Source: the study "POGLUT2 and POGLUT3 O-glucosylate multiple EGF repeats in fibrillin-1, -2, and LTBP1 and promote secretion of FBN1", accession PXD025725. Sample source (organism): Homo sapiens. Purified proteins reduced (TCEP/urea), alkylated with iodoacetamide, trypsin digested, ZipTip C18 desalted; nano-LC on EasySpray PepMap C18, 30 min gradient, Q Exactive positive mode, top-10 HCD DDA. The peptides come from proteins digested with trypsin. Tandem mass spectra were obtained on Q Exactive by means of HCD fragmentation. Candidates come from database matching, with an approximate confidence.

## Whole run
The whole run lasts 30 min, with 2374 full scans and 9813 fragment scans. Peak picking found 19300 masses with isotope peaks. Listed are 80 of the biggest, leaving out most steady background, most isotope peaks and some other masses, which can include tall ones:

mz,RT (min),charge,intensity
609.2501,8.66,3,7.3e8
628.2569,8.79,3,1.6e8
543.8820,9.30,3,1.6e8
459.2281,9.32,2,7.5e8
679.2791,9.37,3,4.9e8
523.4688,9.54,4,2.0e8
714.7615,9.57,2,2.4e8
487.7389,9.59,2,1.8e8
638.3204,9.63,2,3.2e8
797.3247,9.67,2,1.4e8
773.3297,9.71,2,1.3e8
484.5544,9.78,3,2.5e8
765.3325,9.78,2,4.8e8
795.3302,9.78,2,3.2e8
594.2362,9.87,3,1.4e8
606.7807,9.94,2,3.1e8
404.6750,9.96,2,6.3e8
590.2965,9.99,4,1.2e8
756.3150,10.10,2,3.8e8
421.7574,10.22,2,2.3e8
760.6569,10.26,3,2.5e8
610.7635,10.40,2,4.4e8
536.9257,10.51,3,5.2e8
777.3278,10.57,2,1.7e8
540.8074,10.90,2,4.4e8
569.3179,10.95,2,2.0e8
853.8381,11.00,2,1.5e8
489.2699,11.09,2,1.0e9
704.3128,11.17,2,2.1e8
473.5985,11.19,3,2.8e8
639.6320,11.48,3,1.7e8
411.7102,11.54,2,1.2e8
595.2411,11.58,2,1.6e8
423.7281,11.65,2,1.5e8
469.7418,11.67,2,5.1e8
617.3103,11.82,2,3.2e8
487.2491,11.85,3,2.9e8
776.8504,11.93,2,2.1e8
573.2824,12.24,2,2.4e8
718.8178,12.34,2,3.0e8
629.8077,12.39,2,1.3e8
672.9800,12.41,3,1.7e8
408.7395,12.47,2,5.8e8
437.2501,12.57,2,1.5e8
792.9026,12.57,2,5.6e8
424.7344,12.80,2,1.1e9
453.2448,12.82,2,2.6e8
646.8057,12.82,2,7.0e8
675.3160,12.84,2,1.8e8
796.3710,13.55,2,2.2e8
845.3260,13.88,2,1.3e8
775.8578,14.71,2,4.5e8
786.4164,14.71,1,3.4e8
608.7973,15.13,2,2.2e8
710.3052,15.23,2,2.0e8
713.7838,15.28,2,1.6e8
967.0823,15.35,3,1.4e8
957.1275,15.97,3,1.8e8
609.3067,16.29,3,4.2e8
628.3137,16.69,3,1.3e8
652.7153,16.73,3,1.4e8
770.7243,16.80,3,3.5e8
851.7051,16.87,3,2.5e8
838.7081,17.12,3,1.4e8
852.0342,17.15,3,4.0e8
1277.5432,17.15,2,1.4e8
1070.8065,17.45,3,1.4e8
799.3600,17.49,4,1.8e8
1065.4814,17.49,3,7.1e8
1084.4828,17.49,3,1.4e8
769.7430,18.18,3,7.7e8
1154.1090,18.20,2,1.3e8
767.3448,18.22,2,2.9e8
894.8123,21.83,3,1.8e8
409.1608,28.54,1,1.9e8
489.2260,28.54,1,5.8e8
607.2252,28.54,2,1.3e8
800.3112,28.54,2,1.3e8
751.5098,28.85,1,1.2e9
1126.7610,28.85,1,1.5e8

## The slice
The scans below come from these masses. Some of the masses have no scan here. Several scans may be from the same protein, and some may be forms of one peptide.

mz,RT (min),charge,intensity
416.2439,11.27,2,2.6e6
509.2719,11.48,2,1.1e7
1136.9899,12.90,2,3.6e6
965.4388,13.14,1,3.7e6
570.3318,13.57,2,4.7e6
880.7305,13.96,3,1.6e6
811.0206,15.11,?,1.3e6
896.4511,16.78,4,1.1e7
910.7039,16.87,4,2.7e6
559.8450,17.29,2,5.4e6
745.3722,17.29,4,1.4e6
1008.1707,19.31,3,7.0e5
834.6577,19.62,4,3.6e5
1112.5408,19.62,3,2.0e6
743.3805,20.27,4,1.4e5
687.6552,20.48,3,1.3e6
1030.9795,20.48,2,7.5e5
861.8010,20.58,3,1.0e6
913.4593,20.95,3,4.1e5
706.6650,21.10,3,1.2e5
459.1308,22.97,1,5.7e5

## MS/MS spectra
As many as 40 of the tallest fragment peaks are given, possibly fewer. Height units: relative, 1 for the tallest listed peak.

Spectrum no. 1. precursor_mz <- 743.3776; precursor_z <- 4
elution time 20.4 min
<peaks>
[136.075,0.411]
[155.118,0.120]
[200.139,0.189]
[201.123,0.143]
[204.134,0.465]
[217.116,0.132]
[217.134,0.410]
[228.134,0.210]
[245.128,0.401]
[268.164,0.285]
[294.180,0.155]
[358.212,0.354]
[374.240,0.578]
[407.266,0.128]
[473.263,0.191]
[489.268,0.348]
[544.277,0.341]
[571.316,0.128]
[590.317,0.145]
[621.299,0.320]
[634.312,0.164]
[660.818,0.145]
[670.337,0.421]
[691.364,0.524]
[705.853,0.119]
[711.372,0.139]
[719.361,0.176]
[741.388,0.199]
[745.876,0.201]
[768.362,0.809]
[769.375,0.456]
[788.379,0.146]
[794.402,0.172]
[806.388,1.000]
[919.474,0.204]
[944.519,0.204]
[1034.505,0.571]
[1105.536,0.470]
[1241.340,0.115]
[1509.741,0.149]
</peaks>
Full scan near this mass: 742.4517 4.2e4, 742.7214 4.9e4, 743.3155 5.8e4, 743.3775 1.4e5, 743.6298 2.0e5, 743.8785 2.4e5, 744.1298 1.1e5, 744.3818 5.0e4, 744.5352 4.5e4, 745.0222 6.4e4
Best hit: ESHPGLFPPTFGAVAPFLADLDTTDGLGK
Confidence: 90%
From: Nidogen-1 (NID1, P14543)
Assignments:
<peaks>
[136.075,0.411] "n/a"
[155.118,0.120] "n/a"
[200.139,0.189] "n/a"
[201.123,0.143] "n/a"
[204.134,0.465] "y2"
[217.116,0.132] "n/a"
[217.134,0.410] "internal FP-28"
[228.134,0.210] "internal GAV"
[245.128,0.401] "internal FP"
[268.164,0.285] "internal PGL"
[294.180,0.155] "n/a"
[358.212,0.354] "internal LFP"
[374.240,0.578] "y4"
[407.266,0.128] "n/a"
[473.263,0.191] "n/a"
[489.268,0.348] "y5"
[544.277,0.341] "internal PFLAD"
[571.316,0.128] "n/a"
[590.317,0.145] "y6"
[621.299,0.320] "b6"
[634.312,0.164] "b12(2+)"
[660.818,0.145] "b13-18(2+)"
[670.337,0.421] "n/a"
[691.364,0.524] "y7"
[705.853,0.119] "n/a"
[711.372,0.139] "n/a"
[719.361,0.176] "b14(2+)"
[741.388,0.199] "n/a"
[745.876,0.201] "b15-18(2+)"
[768.362,0.809] "b7"
[769.375,0.456] "n/a"
[788.379,0.146] "y8-18"
[794.402,0.172] "b16-18(2+)"
[806.388,1.000] "y8"
[919.474,0.204] "y9"
[944.519,0.204] "n/a"
[1034.505,0.571] "y10"
[1105.536,0.470] "y11"
[1241.340,0.115] "n/a"
[1509.741,0.149] "n/a"
</peaks>

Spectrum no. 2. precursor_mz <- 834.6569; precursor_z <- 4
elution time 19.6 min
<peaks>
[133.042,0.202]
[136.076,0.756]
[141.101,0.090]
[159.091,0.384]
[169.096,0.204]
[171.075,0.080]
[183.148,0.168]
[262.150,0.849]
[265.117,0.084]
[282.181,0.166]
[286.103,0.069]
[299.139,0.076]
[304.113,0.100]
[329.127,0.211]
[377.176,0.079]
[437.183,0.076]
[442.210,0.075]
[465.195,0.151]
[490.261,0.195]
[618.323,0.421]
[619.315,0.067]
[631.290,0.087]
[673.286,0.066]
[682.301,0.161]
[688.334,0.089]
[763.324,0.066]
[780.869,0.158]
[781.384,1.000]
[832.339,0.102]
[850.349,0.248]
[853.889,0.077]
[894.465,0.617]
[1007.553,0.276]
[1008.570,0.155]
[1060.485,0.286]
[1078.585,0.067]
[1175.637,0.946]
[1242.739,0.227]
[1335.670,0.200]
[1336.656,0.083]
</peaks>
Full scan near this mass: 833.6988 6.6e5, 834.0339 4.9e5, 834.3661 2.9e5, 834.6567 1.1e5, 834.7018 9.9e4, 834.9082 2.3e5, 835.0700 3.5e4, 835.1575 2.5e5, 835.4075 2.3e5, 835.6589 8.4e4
Best hit: YYGHGANSPISTDLFTYLC[Carbamidomethyl]PALLYQIDSR
Confidence: 99%
From: Zinc transporter ZIP10 (SLC39A10, Q9ULF5)
Assignments:
<peaks>
[133.042,0.202] "imm(C(cam))"
[136.076,0.756] "imm(Y)"
[141.101,0.090] "internal PA-28"
[159.091,0.384] "n/a"
[169.096,0.204] "internal PA"
[171.075,0.080] "n/a"
[183.148,0.168] "n/a"
[262.150,0.849] "y2"
[265.117,0.084] "internal TY"
[282.181,0.166] "internal PAL"
[286.103,0.069] "internal STD-18"
[299.139,0.076] "a2"
[304.113,0.100] "internal STD"
[329.127,0.211] "internal C[Carbamidomethyl]PA"
[377.176,0.079] "y3"
[437.183,0.076] "internal YLC[Carbamidomethyl]"
[442.210,0.075] "internal LC[Carbamidomethyl]PA"
[465.195,0.151] "b9-18(2+)"
[490.261,0.195] "y4"
[618.323,0.421] "y5"
[619.315,0.067] "n/a"
[631.290,0.087] "n/a"
[673.286,0.066] "b13-18(2+)"
[682.301,0.161] "b13(2+)"
[688.334,0.089] "n/a"
[763.324,0.066] "b7"
[780.869,0.158] "n/a"
[781.384,1.000] "y6"
[832.339,0.102] "b8-18"
[850.349,0.248] "b8"
[853.889,0.077] "b16-18(2+)"
[894.465,0.617] "y7"
[1007.553,0.276] "y8"
[1008.570,0.155] "n/a"
[1060.485,0.286] "b10"
[1078.585,0.067] "y9"
[1175.637,0.946] "y10"
[1242.739,0.227] "n/a"
[1335.670,0.200] "y11"
[1336.656,0.083] "n/a"
</peaks>

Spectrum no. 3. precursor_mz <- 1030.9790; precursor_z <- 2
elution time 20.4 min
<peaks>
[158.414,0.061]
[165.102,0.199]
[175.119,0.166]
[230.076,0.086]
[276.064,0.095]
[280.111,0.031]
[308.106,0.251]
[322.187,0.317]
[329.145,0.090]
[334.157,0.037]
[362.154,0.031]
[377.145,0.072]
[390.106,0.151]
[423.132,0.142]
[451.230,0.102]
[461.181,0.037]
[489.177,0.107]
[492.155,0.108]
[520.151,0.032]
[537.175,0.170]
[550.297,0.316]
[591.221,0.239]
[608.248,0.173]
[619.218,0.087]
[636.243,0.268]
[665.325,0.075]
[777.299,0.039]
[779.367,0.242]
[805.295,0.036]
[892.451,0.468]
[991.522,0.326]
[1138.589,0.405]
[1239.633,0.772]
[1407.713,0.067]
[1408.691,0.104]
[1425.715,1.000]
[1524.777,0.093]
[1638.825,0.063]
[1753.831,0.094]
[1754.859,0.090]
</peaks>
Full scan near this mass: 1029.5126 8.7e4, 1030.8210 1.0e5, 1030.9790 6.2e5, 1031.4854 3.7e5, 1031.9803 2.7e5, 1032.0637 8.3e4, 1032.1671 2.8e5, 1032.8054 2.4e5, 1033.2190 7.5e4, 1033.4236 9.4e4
Best hit: FC[Carbamidomethyl]DNVWTFVLNDVEFR
Confidence: 99%
From: Transcription initiation factor IIA subunit 2 (GTF2A2, P52657)
Assignments:
<peaks>
[158.414,0.061] "n/a"
[165.102,0.199] "n/a"
[175.119,0.166] "y1"
[230.076,0.086] "internal DN"
[276.064,0.095] "internal C[Carbamidomethyl]D"
[280.111,0.031] "a2"
[308.106,0.251] "b2"
[322.187,0.317] "y2"
[329.145,0.090] "internal DNV"
[334.157,0.037] "n/a"
[362.154,0.031] "n/a"
[377.145,0.072] "n/a"
[390.106,0.151] "internal C[Carbamidomethyl]DN"
[423.132,0.142] "b3"
[451.230,0.102] "y3"
[461.181,0.037] "n/a"
[489.177,0.107] "internal C[Carbamidomethyl]DNV"
[492.155,0.108] "n/a"
[520.151,0.032] "b4-17"
[537.175,0.170] "b4"
[550.297,0.316] "y4"
[591.221,0.239] "n/a"
[608.248,0.173] "a5"
[619.218,0.087] "b5-17"
[636.243,0.268] "b5"
[665.325,0.075] "y5"
[777.299,0.039] "n/a"
[779.367,0.242] "y6"
[805.295,0.036] "b6-17"
[892.451,0.468] "y7"
[991.522,0.326] "y8"
[1138.589,0.405] "y9"
[1239.633,0.772] "y10"
[1407.713,0.067] "y11-18"
[1408.691,0.104] "y11-17"
[1425.715,1.000] "y11"
[1524.777,0.093] "y12"
[1638.825,0.063] "y13"
[1753.831,0.094] "n/a"
[1754.859,0.090] "n/a"
</peaks>

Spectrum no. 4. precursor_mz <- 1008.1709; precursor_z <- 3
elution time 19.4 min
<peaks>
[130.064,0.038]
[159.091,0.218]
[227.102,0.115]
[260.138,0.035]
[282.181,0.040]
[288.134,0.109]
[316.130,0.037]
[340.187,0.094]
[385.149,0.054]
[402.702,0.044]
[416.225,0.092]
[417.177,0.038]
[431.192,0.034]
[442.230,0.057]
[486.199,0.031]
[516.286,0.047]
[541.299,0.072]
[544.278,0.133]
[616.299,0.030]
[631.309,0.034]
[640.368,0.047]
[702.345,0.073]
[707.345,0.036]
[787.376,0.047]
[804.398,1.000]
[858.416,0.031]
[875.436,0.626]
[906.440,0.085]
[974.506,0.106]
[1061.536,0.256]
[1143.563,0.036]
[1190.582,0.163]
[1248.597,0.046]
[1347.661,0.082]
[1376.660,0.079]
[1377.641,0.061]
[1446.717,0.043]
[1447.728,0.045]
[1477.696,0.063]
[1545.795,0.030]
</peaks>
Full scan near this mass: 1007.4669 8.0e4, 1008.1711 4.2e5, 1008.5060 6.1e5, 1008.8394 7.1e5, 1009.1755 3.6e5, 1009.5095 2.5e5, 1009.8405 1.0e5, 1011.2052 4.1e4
Best hit: GFPEISFQPSSAVVVTWESVAPYQGPSR
Confidence: 99%
From: Nidogen-1 (NID1, P14543)
Assignments:
<peaks>
[130.064,0.038] "n/a"
[159.091,0.218] "imm(W)"
[227.102,0.115] "internal PE"
[260.138,0.035] "internal TW-28"
[282.181,0.040] "n/a"
[288.134,0.109] "internal TW"
[316.130,0.037] "internal WE"
[340.187,0.094] "internal PEI"
[385.149,0.054] "n/a"
[402.702,0.044] "y7(2+)"
[416.225,0.092] "y4"
[417.177,0.038] "internal TWE"
[431.192,0.034] "b4"
[442.230,0.057] "internal PSSAV"
[486.199,0.031] "n/a"
[516.286,0.047] "n/a"
[541.299,0.072] "internal PSSAVV"
[544.278,0.133] "b5"
[616.299,0.030] "n/a"
[631.309,0.034] "b6"
[640.368,0.047] "n/a"
[702.345,0.073] "internal PEISFQ"
[707.345,0.036] "y6"
[787.376,0.047] "y7-17"
[804.398,1.000] "y7"
[858.416,0.031] "y8-17"
[875.436,0.626] "y8"
[906.440,0.085] "b8"
[974.506,0.106] "y9"
[1061.536,0.256] "y10"
[1143.563,0.036] "n/a"
[1190.582,0.163] "y11"
[1248.597,0.046] "b12"
[1347.661,0.082] "b13"
[1376.660,0.079] "y12"
[1377.641,0.061] "n/a"
[1446.717,0.043] "b14"
[1447.728,0.045] "b14 M+1"
[1477.696,0.063] "y13"
[1545.795,0.030] "b15"
</peaks>

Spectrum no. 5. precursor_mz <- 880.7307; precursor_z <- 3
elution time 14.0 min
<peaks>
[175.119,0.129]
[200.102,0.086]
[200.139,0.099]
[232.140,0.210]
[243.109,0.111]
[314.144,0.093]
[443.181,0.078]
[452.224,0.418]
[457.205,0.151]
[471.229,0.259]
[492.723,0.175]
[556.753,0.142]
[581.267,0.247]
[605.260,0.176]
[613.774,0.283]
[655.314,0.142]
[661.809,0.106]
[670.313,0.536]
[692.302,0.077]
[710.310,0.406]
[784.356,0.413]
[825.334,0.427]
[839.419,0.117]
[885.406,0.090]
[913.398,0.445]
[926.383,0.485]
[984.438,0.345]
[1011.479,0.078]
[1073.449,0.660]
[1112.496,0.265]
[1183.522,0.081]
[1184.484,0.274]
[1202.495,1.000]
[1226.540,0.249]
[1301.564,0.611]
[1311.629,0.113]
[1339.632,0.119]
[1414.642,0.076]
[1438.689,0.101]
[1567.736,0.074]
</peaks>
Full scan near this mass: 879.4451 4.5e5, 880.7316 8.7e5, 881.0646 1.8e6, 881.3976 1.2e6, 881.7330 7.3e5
Best hit: ARENPSEEAQNLVEFTDEEGYGR
Confidence: 99%
From: Splicing factor 3A subunit 3 (SF3A3, Q12874)
Assignments:
<peaks>
[175.119,0.129] "y1"
[200.102,0.086] "internal AQ"
[200.139,0.099] "n/a"
[232.140,0.210] "y2"
[243.109,0.111] "internal QN"
[314.144,0.093] "internal AQN"
[443.181,0.078] "n/a"
[452.224,0.418] "y4"
[457.205,0.151] "b8(2+)"
[471.229,0.259] "b4"
[492.723,0.175] "b9(2+)"
[556.753,0.142] "b10(2+)"
[581.267,0.247] "y5"
[605.260,0.176] "b11-17(2+)"
[613.774,0.283] "b11(2+)"
[655.314,0.142] "b6"
[661.809,0.106] "b12-17(2+)"
[670.313,0.536] "b12(2+)"
[692.302,0.077] "y6-18"
[710.310,0.406] "y6"
[784.356,0.413] "b7"
[825.334,0.427] "y7"
[839.419,0.117] "n/a"
[885.406,0.090] "a8"
[913.398,0.445] "b8"
[926.383,0.485] "y8"
[984.438,0.345] "b9"
[1011.479,0.078] "n/a"
[1073.449,0.660] "y9"
[1112.496,0.265] "b10"
[1183.522,0.081] "n/a"
[1184.484,0.274] "y10-18"
[1202.495,1.000] "y10"
[1226.540,0.249] "b11"
[1301.564,0.611] "y11"
[1311.629,0.113] "a12"
[1339.632,0.119] "b12"
[1414.642,0.076] "y12"
[1438.689,0.101] "b13"
[1567.736,0.074] "b14"
</peaks>

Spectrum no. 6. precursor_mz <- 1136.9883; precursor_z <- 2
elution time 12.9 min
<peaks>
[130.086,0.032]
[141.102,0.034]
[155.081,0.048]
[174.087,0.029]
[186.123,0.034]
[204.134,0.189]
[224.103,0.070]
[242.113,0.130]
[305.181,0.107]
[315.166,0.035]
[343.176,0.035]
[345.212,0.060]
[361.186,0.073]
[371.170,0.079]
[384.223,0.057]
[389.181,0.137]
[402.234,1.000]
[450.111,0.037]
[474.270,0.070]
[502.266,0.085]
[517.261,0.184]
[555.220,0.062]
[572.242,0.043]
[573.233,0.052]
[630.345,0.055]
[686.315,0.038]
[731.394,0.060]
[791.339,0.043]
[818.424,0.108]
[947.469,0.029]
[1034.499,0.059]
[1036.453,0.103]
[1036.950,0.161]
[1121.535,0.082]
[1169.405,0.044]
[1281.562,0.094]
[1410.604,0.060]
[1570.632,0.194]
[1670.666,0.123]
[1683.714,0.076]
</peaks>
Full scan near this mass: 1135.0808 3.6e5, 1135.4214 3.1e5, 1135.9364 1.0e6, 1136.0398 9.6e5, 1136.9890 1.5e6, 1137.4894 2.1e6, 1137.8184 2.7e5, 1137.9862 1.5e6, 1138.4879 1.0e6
Best hit: none found

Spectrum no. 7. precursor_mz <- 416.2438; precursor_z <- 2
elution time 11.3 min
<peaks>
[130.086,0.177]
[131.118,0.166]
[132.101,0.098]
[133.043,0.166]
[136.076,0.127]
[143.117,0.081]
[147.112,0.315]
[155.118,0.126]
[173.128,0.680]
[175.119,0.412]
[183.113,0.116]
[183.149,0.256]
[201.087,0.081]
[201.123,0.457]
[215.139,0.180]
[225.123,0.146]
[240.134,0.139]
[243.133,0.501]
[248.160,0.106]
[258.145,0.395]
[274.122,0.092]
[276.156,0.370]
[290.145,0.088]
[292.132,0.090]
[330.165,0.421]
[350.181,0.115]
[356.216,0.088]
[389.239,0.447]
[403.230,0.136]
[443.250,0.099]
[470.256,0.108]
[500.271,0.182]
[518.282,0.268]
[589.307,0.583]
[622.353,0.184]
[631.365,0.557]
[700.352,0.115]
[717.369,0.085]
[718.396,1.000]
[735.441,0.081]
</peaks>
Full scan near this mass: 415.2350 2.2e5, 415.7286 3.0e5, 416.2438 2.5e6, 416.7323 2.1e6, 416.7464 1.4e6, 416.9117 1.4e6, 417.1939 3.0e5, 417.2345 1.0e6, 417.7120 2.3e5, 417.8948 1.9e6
Best hit: LSLEELK
Confidence: 75%
Not ruled out: SLELLEK (10%); LSLELEK (10%)
From: Organic anion transporter 3 (SLC22A8, Q8TCC7), if the peptide is right
Assignments, taking the likeliest candidate:
<peaks>
[130.086,0.177] "y1-17"
[131.118,0.166] "n/a"
[132.101,0.098] "n/a"
[133.043,0.166] "n/a"
[136.076,0.127] "n/a"
[143.117,0.081] "n/a"
[147.112,0.315] "y1"
[155.118,0.126] "n/a"
[173.128,0.680] "a2"
[175.119,0.412] "n/a"
[183.113,0.116] "b2-18"
[183.149,0.256] "n/a"
[201.087,0.081] "n/a"
[201.123,0.457] "b2"
[215.139,0.180] "internal LE-28"
[225.123,0.146] "internal LE-18"
[240.134,0.139] "n/a"
[243.133,0.501] "internal LE"
[248.160,0.106] "n/a"
[258.145,0.395] "n/a"
[274.122,0.092] "n/a"
[276.156,0.370] "n/a"
[290.145,0.088] "n/a"
[292.132,0.090] "n/a"
[330.165,0.421] "internal SLE"
[350.181,0.115] "n/a"
[356.216,0.088] "n/a"
[389.239,0.447] "y3"
[403.230,0.136] "n/a"
[443.250,0.099] "b4"
[470.256,0.108] "n/a"
[500.271,0.182] "y4-18"
[518.282,0.268] "y4"
[589.307,0.583] "n/a"
[622.353,0.184] "n/a"
[631.365,0.557] "y5"
[700.352,0.115] "n/a"
[717.369,0.085] "n/a"
[718.396,1.000] "y6"
[735.441,0.081] "n/a"
</peaks>

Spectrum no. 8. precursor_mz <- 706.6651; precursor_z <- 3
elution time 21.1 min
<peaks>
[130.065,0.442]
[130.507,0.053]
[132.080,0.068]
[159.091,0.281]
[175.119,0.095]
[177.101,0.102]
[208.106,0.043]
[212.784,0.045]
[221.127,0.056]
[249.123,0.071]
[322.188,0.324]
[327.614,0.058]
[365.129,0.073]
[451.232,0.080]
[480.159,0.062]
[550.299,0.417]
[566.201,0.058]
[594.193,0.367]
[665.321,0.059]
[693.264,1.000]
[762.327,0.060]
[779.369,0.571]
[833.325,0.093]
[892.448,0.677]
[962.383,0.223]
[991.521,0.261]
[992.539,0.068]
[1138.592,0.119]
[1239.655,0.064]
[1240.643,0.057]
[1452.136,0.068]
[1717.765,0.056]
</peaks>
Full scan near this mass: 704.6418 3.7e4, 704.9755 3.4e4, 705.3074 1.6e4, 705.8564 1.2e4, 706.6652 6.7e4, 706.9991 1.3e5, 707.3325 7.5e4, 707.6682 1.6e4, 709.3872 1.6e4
Relative to scan 3, the neutral mass is about 57.03 Da heavier. Recurring here: that scan's y3, y4, y5, y6, y7, y8, y9 and y10. Moved by the same mass: that scan's b2 to 365.13, b3 to 480.16, b4 to 594.19, b5 to 693.26.
Best hit: [Carbamidomethyl]-FC[Carbamidomethyl]DNVWTFVLNDVEFR
Confidence: 90%
From: Transcription initiation factor IIA subunit 2 (GTF2A2, P52657)
Assignments:
<peaks>
[130.065,0.442] "n/a"
[130.507,0.053] "n/a"
[132.080,0.068] "n/a"
[159.091,0.281] "imm(W)"
[175.119,0.095] "y1"
[177.101,0.102] "a1"
[208.106,0.043] "n/a"
[212.784,0.045] "n/a"
[221.127,0.056] "internal TF-28"
[249.123,0.071] "internal TF"
[322.188,0.324] "y2"
[327.614,0.058] "n/a"
[365.129,0.073] "b2"
[451.232,0.080] "y3"
[480.159,0.062] "b3"
[550.299,0.417] "y4"
[566.201,0.058] "a4"
[594.193,0.367] "b4"
[665.321,0.059] "y5"
[693.264,1.000] "b5"
[762.327,0.060] "n/a"
[779.369,0.571] "y6"
[833.325,0.093] "n/a"
[892.448,0.677] "y7"
[962.383,0.223] "b7-18"
[991.521,0.261] "y8"
[992.539,0.068] "n/a"
[1138.592,0.119] "y9"
[1239.655,0.064] "y10"
[1240.643,0.057] "n/a"
[1452.136,0.068] "n/a"
[1717.765,0.056] "n/a"
</peaks>

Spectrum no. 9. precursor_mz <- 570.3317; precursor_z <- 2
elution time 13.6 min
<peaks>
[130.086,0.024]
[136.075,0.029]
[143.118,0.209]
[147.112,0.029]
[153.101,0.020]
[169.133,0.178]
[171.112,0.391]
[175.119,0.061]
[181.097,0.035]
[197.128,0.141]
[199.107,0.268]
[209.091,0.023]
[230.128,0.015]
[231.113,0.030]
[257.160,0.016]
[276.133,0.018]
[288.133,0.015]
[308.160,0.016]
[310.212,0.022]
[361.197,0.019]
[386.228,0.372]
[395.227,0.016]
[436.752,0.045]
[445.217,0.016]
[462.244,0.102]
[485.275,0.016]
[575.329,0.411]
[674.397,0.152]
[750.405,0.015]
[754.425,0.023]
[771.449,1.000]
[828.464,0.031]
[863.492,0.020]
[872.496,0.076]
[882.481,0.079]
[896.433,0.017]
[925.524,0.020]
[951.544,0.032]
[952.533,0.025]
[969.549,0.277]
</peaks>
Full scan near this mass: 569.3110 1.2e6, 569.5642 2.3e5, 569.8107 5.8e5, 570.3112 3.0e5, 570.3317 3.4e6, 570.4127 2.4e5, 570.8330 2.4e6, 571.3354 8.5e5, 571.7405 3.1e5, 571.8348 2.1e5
Best hit: AVPTPVITWR
Confidence: 99%
From: Insulin-like growth factor-binding protein-like 1 (IGFBPL1, Q8WX77)
Assignments:
<peaks>
[130.086,0.024] "n/a"
[136.075,0.029] "n/a"
[143.118,0.209] "a2"
[147.112,0.029] "n/a"
[153.101,0.020] "b2-18"
[169.133,0.178] "internal VP-28"
[171.112,0.391] "b2"
[175.119,0.061] "y1"
[181.097,0.035] "internal PT-18"
[197.128,0.141] "internal VP"
[199.107,0.268] "internal PT"
[209.091,0.023] "n/a"
[230.128,0.015] "n/a"
[231.113,0.030] "n/a"
[257.160,0.016] "n/a"
[276.133,0.018] "n/a"
[288.133,0.015] "internal TW"
[308.160,0.016] "n/a"
[310.212,0.022] "internal PVI"
[361.197,0.019] "y2"
[386.228,0.372] "y6(2+)"
[395.227,0.016] "internal VPTP"
[436.752,0.045] "y7(2+)"
[445.217,0.016] "y3-17"
[462.244,0.102] "y3"
[485.275,0.016] "y8(2+)"
[575.329,0.411] "y4"
[674.397,0.152] "y5"
[750.405,0.015] "n/a"
[754.425,0.023] "y6-17"
[771.449,1.000] "y6"
[828.464,0.031] "n/a"
[863.492,0.020] "n/a"
[872.496,0.076] "y7"
[882.481,0.079] "n/a"
[896.433,0.017] "n/a"
[925.524,0.020] "n/a"
[951.544,0.032] "y8-18"
[952.533,0.025] "n/a"
[969.549,0.277] "y8"
</peaks>

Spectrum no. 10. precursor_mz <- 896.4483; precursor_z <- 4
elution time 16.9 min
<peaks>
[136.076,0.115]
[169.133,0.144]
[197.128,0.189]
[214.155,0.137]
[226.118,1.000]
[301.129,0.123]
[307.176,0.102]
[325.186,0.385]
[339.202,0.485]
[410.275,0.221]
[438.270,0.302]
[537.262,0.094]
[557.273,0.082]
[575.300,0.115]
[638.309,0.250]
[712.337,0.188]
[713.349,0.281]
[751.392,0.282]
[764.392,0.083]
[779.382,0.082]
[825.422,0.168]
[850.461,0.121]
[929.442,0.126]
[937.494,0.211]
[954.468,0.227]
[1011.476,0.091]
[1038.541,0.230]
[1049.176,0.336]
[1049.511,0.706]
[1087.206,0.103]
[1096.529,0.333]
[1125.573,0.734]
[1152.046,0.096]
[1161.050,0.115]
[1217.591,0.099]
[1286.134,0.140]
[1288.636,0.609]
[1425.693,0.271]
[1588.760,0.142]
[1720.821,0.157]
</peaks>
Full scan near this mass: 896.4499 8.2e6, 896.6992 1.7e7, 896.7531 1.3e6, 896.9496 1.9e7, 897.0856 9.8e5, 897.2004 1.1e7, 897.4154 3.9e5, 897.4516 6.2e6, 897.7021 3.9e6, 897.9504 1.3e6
Best hit: VPQIPFGSSVHIEPYTELYHYSTSVITSSSTR
Confidence: 99%
From: Nidogen-1 (NID1, P14543)
Assignments:
<peaks>
[136.076,0.115] "imm(Y)"
[169.133,0.144] "a2"
[197.128,0.189] "b2"
[214.155,0.137] "n/a"
[226.118,1.000] "internal PQ"
[301.129,0.123] "internal YH"
[307.176,0.102] "b3-18"
[325.186,0.385] "b3"
[339.202,0.485] "internal PQI"
[410.275,0.221] "a4"
[438.270,0.302] "b4"
[537.262,0.094] "y5"
[557.273,0.082] "n/a"
[575.300,0.115] "b11(2+)"
[638.309,0.250] "y6"
[712.337,0.188] "n/a"
[713.349,0.281] "y13(2+)"
[751.392,0.282] "y7"
[764.392,0.083] "n/a"
[779.382,0.082] "n/a"
[825.422,0.168] "n/a"
[850.461,0.121] "y8"
[929.442,0.126] "n/a"
[937.494,0.211] "y9"
[954.468,0.227] "n/a"
[1011.476,0.091] "n/a"
[1038.541,0.230] "y10"
[1049.176,0.336] "y28(3+)"
[1049.511,0.706] "y28(3+) M+1"
[1087.206,0.103] "n/a"
[1096.529,0.333] "y19(2+)"
[1125.573,0.734] "y11"
[1152.046,0.096] "y20-18(2+)"
[1161.050,0.115] "y20(2+)"
[1217.591,0.099] "y21(2+)"
[1286.134,0.140] "n/a"
[1288.636,0.609] "y12"
[1425.693,0.271] "y13"
[1588.760,0.142] "y14"
[1720.821,0.157] "n/a"
</peaks>

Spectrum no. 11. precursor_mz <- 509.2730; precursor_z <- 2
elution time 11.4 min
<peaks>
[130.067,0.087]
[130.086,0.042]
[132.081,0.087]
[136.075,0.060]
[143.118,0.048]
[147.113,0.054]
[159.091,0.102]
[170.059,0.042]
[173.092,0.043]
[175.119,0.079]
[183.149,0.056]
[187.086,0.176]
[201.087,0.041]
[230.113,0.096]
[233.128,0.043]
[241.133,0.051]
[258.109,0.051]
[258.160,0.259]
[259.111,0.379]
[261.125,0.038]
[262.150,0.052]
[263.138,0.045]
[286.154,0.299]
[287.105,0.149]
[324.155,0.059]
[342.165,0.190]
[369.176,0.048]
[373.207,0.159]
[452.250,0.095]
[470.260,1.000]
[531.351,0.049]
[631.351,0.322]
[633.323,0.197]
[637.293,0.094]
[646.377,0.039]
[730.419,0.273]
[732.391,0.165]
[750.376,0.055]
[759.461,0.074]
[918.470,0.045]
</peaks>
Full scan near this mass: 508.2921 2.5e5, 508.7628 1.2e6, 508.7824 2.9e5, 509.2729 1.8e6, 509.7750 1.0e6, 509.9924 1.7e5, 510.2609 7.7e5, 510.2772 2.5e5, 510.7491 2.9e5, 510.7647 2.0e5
Best hit: VWVYPPEK
Confidence: 99%
From: Hemopexin (HPX, P02790)
Assignments:
<peaks>
[130.067,0.087] "n/a"
[130.086,0.042] "y1-17"
[132.081,0.087] "n/a"
[136.075,0.060] "imm(Y)"
[143.118,0.048] "n/a"
[147.113,0.054] "y1"
[159.091,0.102] "imm(W)"
[170.059,0.042] "n/a"
[173.092,0.043] "n/a"
[175.119,0.079] "n/a"
[183.149,0.056] "n/a"
[187.086,0.176] "n/a"
[201.087,0.041] "n/a"
[230.113,0.096] "n/a"
[233.128,0.043] "n/a"
[241.133,0.051] "n/a"
[258.109,0.051] "n/a"
[258.160,0.259] "a2"
[259.111,0.379] "n/a"
[261.125,0.038] "n/a"
[262.150,0.052] "n/a"
[263.138,0.045] "internal VY"
[286.154,0.299] "b2"
[287.105,0.149] "n/a"
[324.155,0.059] "internal PPE"
[342.165,0.190] "n/a"
[369.176,0.048] "n/a"
[373.207,0.159] "y3"
[452.250,0.095] "y4-18"
[470.260,1.000] "y4"
[531.351,0.049] "n/a"
[631.351,0.322] "n/a"
[633.323,0.197] "y5"
[637.293,0.094] "n/a"
[646.377,0.039] "n/a"
[730.419,0.273] "n/a"
[732.391,0.165] "y6"
[750.376,0.055] "n/a"
[759.461,0.074] "n/a"
[918.470,0.045] "y7"
</peaks>

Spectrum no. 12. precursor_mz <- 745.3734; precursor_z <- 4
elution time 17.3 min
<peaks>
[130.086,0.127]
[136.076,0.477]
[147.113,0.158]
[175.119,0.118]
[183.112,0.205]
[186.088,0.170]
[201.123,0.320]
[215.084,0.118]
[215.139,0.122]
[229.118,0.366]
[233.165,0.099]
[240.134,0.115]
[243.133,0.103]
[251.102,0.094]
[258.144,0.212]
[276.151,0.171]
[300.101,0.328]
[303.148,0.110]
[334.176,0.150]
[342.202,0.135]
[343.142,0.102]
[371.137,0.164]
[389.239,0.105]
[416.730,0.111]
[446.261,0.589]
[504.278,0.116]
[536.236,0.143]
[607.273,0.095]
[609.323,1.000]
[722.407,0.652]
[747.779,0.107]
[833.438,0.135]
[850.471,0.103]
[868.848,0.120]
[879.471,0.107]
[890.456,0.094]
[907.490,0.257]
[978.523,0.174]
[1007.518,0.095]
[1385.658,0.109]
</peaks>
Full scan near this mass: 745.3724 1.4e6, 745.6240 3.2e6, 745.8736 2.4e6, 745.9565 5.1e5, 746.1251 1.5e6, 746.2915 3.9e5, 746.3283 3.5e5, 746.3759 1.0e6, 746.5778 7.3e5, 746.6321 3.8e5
Best hit: LDIFKDFQEETVKDYEAGQLYGLEK
Confidence: 99%
From: La-related protein 1 (LARP1, Q6PKG0)
Assignments:
<peaks>
[130.086,0.127] "y1-17"
[136.076,0.477] "imm(Y)"
[147.113,0.158] "y1"
[175.119,0.118] "n/a"
[183.112,0.205] "n/a"
[186.088,0.170] "internal GQ"
[201.123,0.320] "a2"
[215.084,0.118] "n/a"
[215.139,0.122] "internal LE-28"
[229.118,0.366] "b2"
[233.165,0.099] "n/a"
[240.134,0.115] "n/a"
[243.133,0.103] "internal LE"
[251.102,0.094] "n/a"
[258.144,0.212] "y2-18"
[276.151,0.171] "n/a"
[300.101,0.328] "n/a"
[303.148,0.110] "n/a"
[334.176,0.150] "internal LYG"
[342.202,0.135] "b3"
[343.142,0.102] "n/a"
[371.137,0.164] "n/a"
[389.239,0.105] "y3"
[416.730,0.111] "y7-18(2+)"
[446.261,0.589] "y4"
[504.278,0.116] "internal DIFK"
[536.236,0.143] "internal KDYE"
[607.273,0.095] "n/a"
[609.323,1.000] "y5"
[722.407,0.652] "y6"
[747.779,0.107] "n/a"
[833.438,0.135] "y7-17"
[850.471,0.103] "y7"
[868.848,0.120] "n/a"
[879.471,0.107] "n/a"
[890.456,0.094] "y8-17"
[907.490,0.257] "y8"
[978.523,0.174] "y9"
[1007.518,0.095] "b8"
[1385.658,0.109] "y12"
</peaks>

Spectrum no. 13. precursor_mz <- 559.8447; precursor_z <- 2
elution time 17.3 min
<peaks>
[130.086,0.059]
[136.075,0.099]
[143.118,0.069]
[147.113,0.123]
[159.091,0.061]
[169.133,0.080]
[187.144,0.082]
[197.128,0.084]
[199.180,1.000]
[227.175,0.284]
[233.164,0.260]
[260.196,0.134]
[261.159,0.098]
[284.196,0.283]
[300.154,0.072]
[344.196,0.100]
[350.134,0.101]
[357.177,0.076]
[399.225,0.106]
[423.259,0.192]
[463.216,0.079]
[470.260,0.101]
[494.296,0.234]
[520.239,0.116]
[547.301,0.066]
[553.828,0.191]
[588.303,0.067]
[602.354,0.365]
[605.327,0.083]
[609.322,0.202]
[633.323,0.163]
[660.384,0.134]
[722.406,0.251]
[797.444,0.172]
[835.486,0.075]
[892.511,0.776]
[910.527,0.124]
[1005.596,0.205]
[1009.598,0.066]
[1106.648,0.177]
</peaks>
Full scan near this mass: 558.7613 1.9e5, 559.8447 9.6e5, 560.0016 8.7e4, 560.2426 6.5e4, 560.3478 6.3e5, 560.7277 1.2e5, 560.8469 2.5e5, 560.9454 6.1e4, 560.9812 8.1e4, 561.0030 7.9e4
Best hit: ILGLLDAYLK
Confidence: 99%
From: Elongation factor 1-gamma (EEF1G, P26641)
Assignments:
<peaks>
[130.086,0.059] "y1-17"
[136.075,0.099] "imm(Y)"
[143.118,0.069] "n/a"
[147.113,0.123] "y1"
[159.091,0.061] "n/a"
[169.133,0.080] "n/a"
[187.144,0.082] "n/a"
[197.128,0.084] "n/a"
[199.180,1.000] "a2"
[227.175,0.284] "b2"
[233.164,0.260] "n/a"
[260.196,0.134] "y2"
[261.159,0.098] "n/a"
[284.196,0.283] "b3"
[300.154,0.072] "internal LDA"
[344.196,0.100] "n/a"
[350.134,0.101] "internal DAY"
[357.177,0.076] "n/a"
[399.225,0.106] "internal GLLD"
[423.259,0.192] "y3"
[463.216,0.079] "internal LDAY"
[470.260,0.101] "n/a"
[494.296,0.234] "y4"
[520.239,0.116] "n/a"
[547.301,0.066] "n/a"
[553.828,0.191] "n/a"
[588.303,0.067] "n/a"
[602.354,0.365] "n/a"
[605.327,0.083] "n/a"
[609.322,0.202] "y5"
[633.323,0.163] "n/a"
[660.384,0.134] "n/a"
[722.406,0.251] "y6"
[797.444,0.172] "n/a"
[835.486,0.075] "y7"
[892.511,0.776] "y8"
[910.527,0.124] "n/a"
[1005.596,0.205] "y9"
[1009.598,0.066] "n/a"
[1106.648,0.177] "n/a"
</peaks>
Another precursor seems to contribute: FLTLPPVLHLQLMR/3 at m/z 560.00, with b2 261.16, y4 547.30, y5 660.38, y6 797.44, y7 910.53, y8 1009.60, y9 1106.65

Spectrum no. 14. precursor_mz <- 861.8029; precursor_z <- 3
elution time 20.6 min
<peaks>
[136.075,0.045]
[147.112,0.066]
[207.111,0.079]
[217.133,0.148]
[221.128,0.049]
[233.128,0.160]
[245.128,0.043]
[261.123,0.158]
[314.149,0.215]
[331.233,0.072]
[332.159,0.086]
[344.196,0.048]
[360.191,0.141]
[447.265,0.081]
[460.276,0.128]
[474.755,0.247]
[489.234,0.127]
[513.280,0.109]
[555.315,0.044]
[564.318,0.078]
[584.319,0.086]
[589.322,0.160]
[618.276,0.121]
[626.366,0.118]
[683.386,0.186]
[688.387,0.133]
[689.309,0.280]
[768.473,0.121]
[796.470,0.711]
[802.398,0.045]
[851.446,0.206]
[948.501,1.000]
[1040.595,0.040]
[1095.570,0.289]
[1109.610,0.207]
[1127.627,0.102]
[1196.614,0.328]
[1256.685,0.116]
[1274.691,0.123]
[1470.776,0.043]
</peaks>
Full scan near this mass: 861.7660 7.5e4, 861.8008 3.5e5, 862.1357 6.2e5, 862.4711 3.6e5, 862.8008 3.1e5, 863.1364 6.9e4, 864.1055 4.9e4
Best hit: LVYHLGLPFSFLTFPYVEEAIK
Confidence: 99%
From: Selenoprotein P (SELENOP, P49908)
Assignments:
<peaks>
[136.075,0.045] "imm(Y)"
[147.112,0.066] "y1"
[207.111,0.079] "n/a"
[217.133,0.148] "internal PF-28"
[221.128,0.049] "n/a"
[233.128,0.160] "internal PY-28"
[245.128,0.043] "internal PF"
[261.123,0.158] "internal PY"
[314.149,0.215] "internal PFS-18"
[331.233,0.072] "y3"
[332.159,0.086] "internal PFS"
[344.196,0.048] "n/a"
[360.191,0.141] "internal PYV"
[447.265,0.081] "b8(2+)"
[460.276,0.128] "y4"
[474.755,0.247] "y8(2+)"
[489.234,0.127] "internal PYVE"
[513.280,0.109] "b4"
[555.315,0.044] "b10-18(2+)"
[564.318,0.078] "b10(2+)"
[584.319,0.086] "n/a"
[589.322,0.160] "y5"
[618.276,0.121] "internal PYVEE"
[626.366,0.118] "b5"
[683.386,0.186] "b6"
[688.387,0.133] "y6"
[689.309,0.280] "internal PYVEEA"
[768.473,0.121] "a7"
[796.470,0.711] "b7"
[802.398,0.045] "n/a"
[851.446,0.206] "y7"
[948.501,1.000] "y8"
[1040.595,0.040] "b9"
[1095.570,0.289] "y9"
[1109.610,0.207] "b10-18"
[1127.627,0.102] "b10"
[1196.614,0.328] "y10"
[1256.685,0.116] "b11-18"
[1274.691,0.123] "b11"
[1470.776,0.043] "n/a"
</peaks>

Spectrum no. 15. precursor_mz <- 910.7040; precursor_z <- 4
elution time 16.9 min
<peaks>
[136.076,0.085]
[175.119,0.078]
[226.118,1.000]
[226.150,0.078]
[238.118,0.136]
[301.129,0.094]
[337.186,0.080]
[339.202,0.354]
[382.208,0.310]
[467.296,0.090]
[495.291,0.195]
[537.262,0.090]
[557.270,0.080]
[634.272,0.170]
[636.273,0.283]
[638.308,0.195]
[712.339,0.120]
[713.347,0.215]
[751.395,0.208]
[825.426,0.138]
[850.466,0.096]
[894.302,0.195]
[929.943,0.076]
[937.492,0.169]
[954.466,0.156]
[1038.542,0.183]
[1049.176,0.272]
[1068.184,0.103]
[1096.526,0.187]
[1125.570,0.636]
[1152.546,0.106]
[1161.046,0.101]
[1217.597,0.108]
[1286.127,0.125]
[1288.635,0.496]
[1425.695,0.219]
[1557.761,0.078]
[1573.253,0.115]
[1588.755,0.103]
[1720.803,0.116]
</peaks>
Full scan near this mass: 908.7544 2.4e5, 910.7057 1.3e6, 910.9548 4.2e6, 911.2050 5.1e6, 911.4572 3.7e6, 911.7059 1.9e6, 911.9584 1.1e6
Relative to scan 10, this peptide measures about 57.02 Da heavier. The peaks in common include scan 10's y12, y13, y13(2+), y14, y19(2+), y20(2+), y21(2+) and y28(3+). Shifted by that mass: that scan's b3 to 382.21, b4 to 495.29.
Best hit: [Carbamidomethyl]-VPQIPFGSSVHIEPYTELYHYSTSVITSSSTR
Confidence: 70%
From: Nidogen-1 (NID1, P14543), if the peptide is right
Assignments:
<peaks>
[136.076,0.085] "imm(Y)"
[175.119,0.078] "y1"
[226.118,1.000] "internal PQ"
[226.150,0.078] "n/a"
[238.118,0.136] "n/a"
[301.129,0.094] "internal YH"
[337.186,0.080] "n/a"
[339.202,0.354] "internal PQI"
[382.208,0.310] "b3"
[467.296,0.090] "a4"
[495.291,0.195] "b4"
[537.262,0.090] "y5"
[557.270,0.080] "n/a"
[634.272,0.170] "n/a"
[636.273,0.283] "n/a"
[638.308,0.195] "y6"
[712.339,0.120] "n/a"
[713.347,0.215] "y13(2+)"
[751.395,0.208] "y7"
[825.426,0.138] "n/a"
[850.466,0.096] "y8"
[894.302,0.195] "n/a"
[929.943,0.076] "n/a"
[937.492,0.169] "y9"
[954.466,0.156] "n/a"
[1038.542,0.183] "y10"
[1049.176,0.272] "y28(3+)"
[1068.184,0.103] "n/a"
[1096.526,0.187] "y19(2+)"
[1125.570,0.636] "y11"
[1152.546,0.106] "n/a"
[1161.046,0.101] "y20(2+)"
[1217.597,0.108] "y21(2+)"
[1286.127,0.125] "y22(2+)"
[1288.635,0.496] "y12"
[1425.695,0.219] "y13"
[1557.761,0.078] "n/a"
[1573.253,0.115] "y28(2+)"
[1588.755,0.103] "y14"
[1720.803,0.116] "n/a"
</peaks>

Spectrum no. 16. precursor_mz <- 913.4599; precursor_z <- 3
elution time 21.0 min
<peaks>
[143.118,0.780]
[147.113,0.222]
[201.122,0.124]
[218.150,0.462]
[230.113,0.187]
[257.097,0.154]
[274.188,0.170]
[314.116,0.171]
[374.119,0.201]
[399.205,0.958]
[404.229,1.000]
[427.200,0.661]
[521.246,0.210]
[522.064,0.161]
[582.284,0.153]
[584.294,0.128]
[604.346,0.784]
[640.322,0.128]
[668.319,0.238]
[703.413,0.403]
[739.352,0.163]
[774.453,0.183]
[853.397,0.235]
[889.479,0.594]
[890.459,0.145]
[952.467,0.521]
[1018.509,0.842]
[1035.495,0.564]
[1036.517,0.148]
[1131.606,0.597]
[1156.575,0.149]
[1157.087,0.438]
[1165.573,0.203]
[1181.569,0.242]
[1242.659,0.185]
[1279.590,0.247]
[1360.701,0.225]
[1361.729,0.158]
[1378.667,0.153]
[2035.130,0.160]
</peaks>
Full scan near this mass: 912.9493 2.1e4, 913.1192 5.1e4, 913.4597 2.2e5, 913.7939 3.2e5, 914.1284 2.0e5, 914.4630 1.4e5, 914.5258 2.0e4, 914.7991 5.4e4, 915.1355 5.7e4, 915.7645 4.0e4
Best hit: C[Pyro-carbamidomethyl]LGIPNTAHFANVTQIEDAVSLWAK
Confidence: 75%
From: Splicing factor 3A subunit 3 (SF3A3, Q12874), if the peptide is right
Assignments:
<peaks>
[143.118,0.780] "n/a"
[147.113,0.222] "y1"
[201.122,0.124] "y2-17"
[218.150,0.462] "y2"
[230.113,0.187] "internal TQ"
[257.097,0.154] "b2"
[274.188,0.170] "n/a"
[314.116,0.171] "b3"
[374.119,0.201] "n/a"
[399.205,0.958] "a4"
[404.229,1.000] "y3"
[427.200,0.661] "b4"
[521.246,0.210] "internal PNTAH"
[522.064,0.161] "n/a"
[582.284,0.153] "n/a"
[584.294,0.128] "n/a"
[604.346,0.784] "y5"
[640.322,0.128] "n/a"
[668.319,0.238] "internal PNTAHF"
[703.413,0.403] "y6"
[739.352,0.163] "b7"
[774.453,0.183] "y7"
[853.397,0.235] "n/a"
[889.479,0.594] "y8"
[890.459,0.145] "n/a"
[952.467,0.521] "n/a"
[1018.509,0.842] "y9"
[1035.495,0.564] "n/a"
[1036.517,0.148] "n/a"
[1131.606,0.597] "y10"
[1156.575,0.149] "y21(2+)"
[1157.087,0.438] "n/a"
[1165.573,0.203] "n/a"
[1181.569,0.242] "n/a"
[1242.659,0.185] "n/a"
[1279.590,0.247] "b12"
[1360.701,0.225] "y12"
[1361.729,0.158] "n/a"
[1378.667,0.153] "b13"
[2035.130,0.160] "n/a"
</peaks>

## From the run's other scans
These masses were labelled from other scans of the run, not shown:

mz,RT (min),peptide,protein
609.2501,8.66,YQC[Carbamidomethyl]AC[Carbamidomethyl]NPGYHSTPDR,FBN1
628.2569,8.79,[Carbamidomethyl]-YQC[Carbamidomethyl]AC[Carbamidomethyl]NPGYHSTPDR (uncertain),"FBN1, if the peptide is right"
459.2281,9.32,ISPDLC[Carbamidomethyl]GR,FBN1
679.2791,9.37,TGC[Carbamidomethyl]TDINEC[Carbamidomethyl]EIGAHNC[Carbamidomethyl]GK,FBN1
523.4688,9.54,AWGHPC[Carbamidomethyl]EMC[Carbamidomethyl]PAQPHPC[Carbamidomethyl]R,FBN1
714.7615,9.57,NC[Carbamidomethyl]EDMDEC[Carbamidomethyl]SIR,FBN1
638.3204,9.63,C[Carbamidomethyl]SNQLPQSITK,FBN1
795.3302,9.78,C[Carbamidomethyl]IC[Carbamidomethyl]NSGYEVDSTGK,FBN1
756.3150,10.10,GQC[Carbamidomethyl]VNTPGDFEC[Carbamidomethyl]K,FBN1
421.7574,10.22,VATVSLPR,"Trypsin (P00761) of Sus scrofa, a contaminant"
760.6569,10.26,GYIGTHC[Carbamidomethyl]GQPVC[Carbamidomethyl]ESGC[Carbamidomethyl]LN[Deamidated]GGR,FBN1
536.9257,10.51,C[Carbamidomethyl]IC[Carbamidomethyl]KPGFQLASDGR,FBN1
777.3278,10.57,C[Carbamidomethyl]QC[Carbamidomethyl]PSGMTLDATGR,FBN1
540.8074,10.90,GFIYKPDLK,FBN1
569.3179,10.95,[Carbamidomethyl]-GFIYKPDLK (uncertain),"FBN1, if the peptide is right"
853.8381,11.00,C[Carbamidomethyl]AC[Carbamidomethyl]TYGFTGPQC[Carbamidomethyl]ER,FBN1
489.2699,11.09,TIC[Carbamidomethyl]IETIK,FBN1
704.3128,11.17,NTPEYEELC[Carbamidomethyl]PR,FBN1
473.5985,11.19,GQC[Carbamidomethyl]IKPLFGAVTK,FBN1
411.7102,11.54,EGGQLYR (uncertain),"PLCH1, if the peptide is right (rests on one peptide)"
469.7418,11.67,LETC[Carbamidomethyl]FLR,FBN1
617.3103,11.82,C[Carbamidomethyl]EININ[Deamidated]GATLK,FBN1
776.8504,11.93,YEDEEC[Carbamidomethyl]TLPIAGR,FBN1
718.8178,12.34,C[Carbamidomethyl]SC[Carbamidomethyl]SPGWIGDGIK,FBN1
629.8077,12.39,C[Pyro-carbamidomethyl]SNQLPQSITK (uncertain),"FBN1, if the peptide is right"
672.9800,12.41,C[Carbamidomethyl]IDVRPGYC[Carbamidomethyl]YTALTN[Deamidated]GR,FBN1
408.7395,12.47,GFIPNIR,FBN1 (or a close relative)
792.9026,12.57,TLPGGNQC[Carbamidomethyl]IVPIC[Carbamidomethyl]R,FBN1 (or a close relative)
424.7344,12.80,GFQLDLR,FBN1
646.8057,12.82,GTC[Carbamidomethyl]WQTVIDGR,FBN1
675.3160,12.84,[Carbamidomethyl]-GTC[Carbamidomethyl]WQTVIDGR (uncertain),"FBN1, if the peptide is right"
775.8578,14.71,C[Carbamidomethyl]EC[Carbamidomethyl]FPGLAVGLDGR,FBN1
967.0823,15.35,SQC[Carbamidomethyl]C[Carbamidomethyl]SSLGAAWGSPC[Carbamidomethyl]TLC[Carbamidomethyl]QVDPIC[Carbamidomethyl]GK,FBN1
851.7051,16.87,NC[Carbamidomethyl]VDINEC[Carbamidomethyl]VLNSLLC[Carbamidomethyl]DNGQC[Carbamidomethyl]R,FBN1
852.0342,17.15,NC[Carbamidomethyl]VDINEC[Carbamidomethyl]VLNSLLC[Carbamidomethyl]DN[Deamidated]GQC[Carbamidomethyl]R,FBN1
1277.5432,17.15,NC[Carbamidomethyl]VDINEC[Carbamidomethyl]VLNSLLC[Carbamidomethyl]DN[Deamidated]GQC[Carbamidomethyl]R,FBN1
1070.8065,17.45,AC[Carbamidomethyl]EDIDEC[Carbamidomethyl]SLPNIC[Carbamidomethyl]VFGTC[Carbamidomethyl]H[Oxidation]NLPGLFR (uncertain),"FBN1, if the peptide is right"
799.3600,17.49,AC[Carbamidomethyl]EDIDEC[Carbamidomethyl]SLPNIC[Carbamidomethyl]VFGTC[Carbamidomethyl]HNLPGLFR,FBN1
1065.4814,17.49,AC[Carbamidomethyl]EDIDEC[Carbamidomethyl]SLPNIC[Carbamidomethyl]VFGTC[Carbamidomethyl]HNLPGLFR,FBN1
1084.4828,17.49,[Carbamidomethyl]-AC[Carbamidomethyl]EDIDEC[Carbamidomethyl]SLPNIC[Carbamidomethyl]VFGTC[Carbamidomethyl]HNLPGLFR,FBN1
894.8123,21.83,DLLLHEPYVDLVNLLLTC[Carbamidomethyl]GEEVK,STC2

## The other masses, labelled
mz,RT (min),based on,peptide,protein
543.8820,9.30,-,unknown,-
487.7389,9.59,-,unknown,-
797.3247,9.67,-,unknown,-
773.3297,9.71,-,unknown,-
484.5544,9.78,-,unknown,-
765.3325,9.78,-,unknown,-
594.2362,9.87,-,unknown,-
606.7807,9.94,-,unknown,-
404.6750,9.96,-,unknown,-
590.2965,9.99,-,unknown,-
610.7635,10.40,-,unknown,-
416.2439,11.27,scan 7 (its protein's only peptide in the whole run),LSLEELK (uncertain),"SLC22A8, if the peptide is right (rests on one peptide)"
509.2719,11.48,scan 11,VWVYPPEK,HPX
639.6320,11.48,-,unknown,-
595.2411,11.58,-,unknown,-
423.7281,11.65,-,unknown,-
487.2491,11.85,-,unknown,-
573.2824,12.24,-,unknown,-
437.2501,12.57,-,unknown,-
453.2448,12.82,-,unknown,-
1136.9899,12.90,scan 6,unknown,-
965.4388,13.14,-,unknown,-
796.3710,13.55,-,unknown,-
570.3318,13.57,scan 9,AVPTPVITWR,IGFBPL1
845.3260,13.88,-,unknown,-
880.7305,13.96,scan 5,ARENPSEEAQNLVEFTDEEGYGR,SF3A3
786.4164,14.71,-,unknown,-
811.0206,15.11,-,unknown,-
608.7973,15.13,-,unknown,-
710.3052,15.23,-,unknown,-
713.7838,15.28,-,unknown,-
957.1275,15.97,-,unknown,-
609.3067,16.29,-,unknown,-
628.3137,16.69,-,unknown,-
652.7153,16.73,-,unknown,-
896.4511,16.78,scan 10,VPQIPFGSSVHIEPYTELYHYSTSVITSSSTR,NID1
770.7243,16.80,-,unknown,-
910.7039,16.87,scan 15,[Carbamidomethyl]-VPQIPFGSSVHIEPYTELYHYSTSVITSSSTR (uncertain),"NID1, if the peptide is right"
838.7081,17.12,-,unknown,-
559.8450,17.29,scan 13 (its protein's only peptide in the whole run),ILGLLDAYLK,EEF1G (rests on one peptide)
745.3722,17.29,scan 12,LDIFKDFQEETVKDYEAGQLYGLEK,LARP1
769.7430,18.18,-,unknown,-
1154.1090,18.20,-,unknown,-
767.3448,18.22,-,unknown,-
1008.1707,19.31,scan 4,GFPEISFQPSSAVVVTWESVAPYQGPSR,NID1
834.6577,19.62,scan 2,YYGHGANSPISTDLFTYLC[Carbamidomethyl]PALLYQIDSR,SLC39A10
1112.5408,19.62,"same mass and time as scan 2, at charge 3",YYGHGANSPISTDLFTYLC[Carbamidomethyl]PALLYQIDSR,SLC39A10
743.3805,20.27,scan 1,ESHPGLFPPTFGAVAPFLADLDTTDGLGK,NID1
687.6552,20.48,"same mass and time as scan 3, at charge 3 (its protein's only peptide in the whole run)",FC[Carbamidomethyl]DNVWTFVLNDVEFR,GTF2A2 (rests on one peptide)
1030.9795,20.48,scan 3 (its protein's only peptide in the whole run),FC[Carbamidomethyl]DNVWTFVLNDVEFR,GTF2A2 (rests on one peptide)
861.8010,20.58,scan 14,LVYHLGLPFSFLTFPYVEEAIK,SELENOP
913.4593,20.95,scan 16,C[Pyro-carbamidomethyl]LGIPNTAHFANVTQIEDAVSLWAK (uncertain),"SF3A3, if the peptide is right"
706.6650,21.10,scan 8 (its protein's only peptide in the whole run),[Carbamidomethyl]-FC[Carbamidomethyl]DNVWTFVLNDVEFR,GTF2A2 (rests on one peptide)
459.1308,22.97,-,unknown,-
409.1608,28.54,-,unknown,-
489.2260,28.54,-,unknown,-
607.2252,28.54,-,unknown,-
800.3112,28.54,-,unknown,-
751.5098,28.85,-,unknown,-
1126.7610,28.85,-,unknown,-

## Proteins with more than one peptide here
- Scans 1, 4 and 10: 3 peptides of Nidogen-1 (NID1, P14543). These scans cover residues 91-119, 141-168 and 556-587 of its 1247 residues. Scan 15 may belong here too.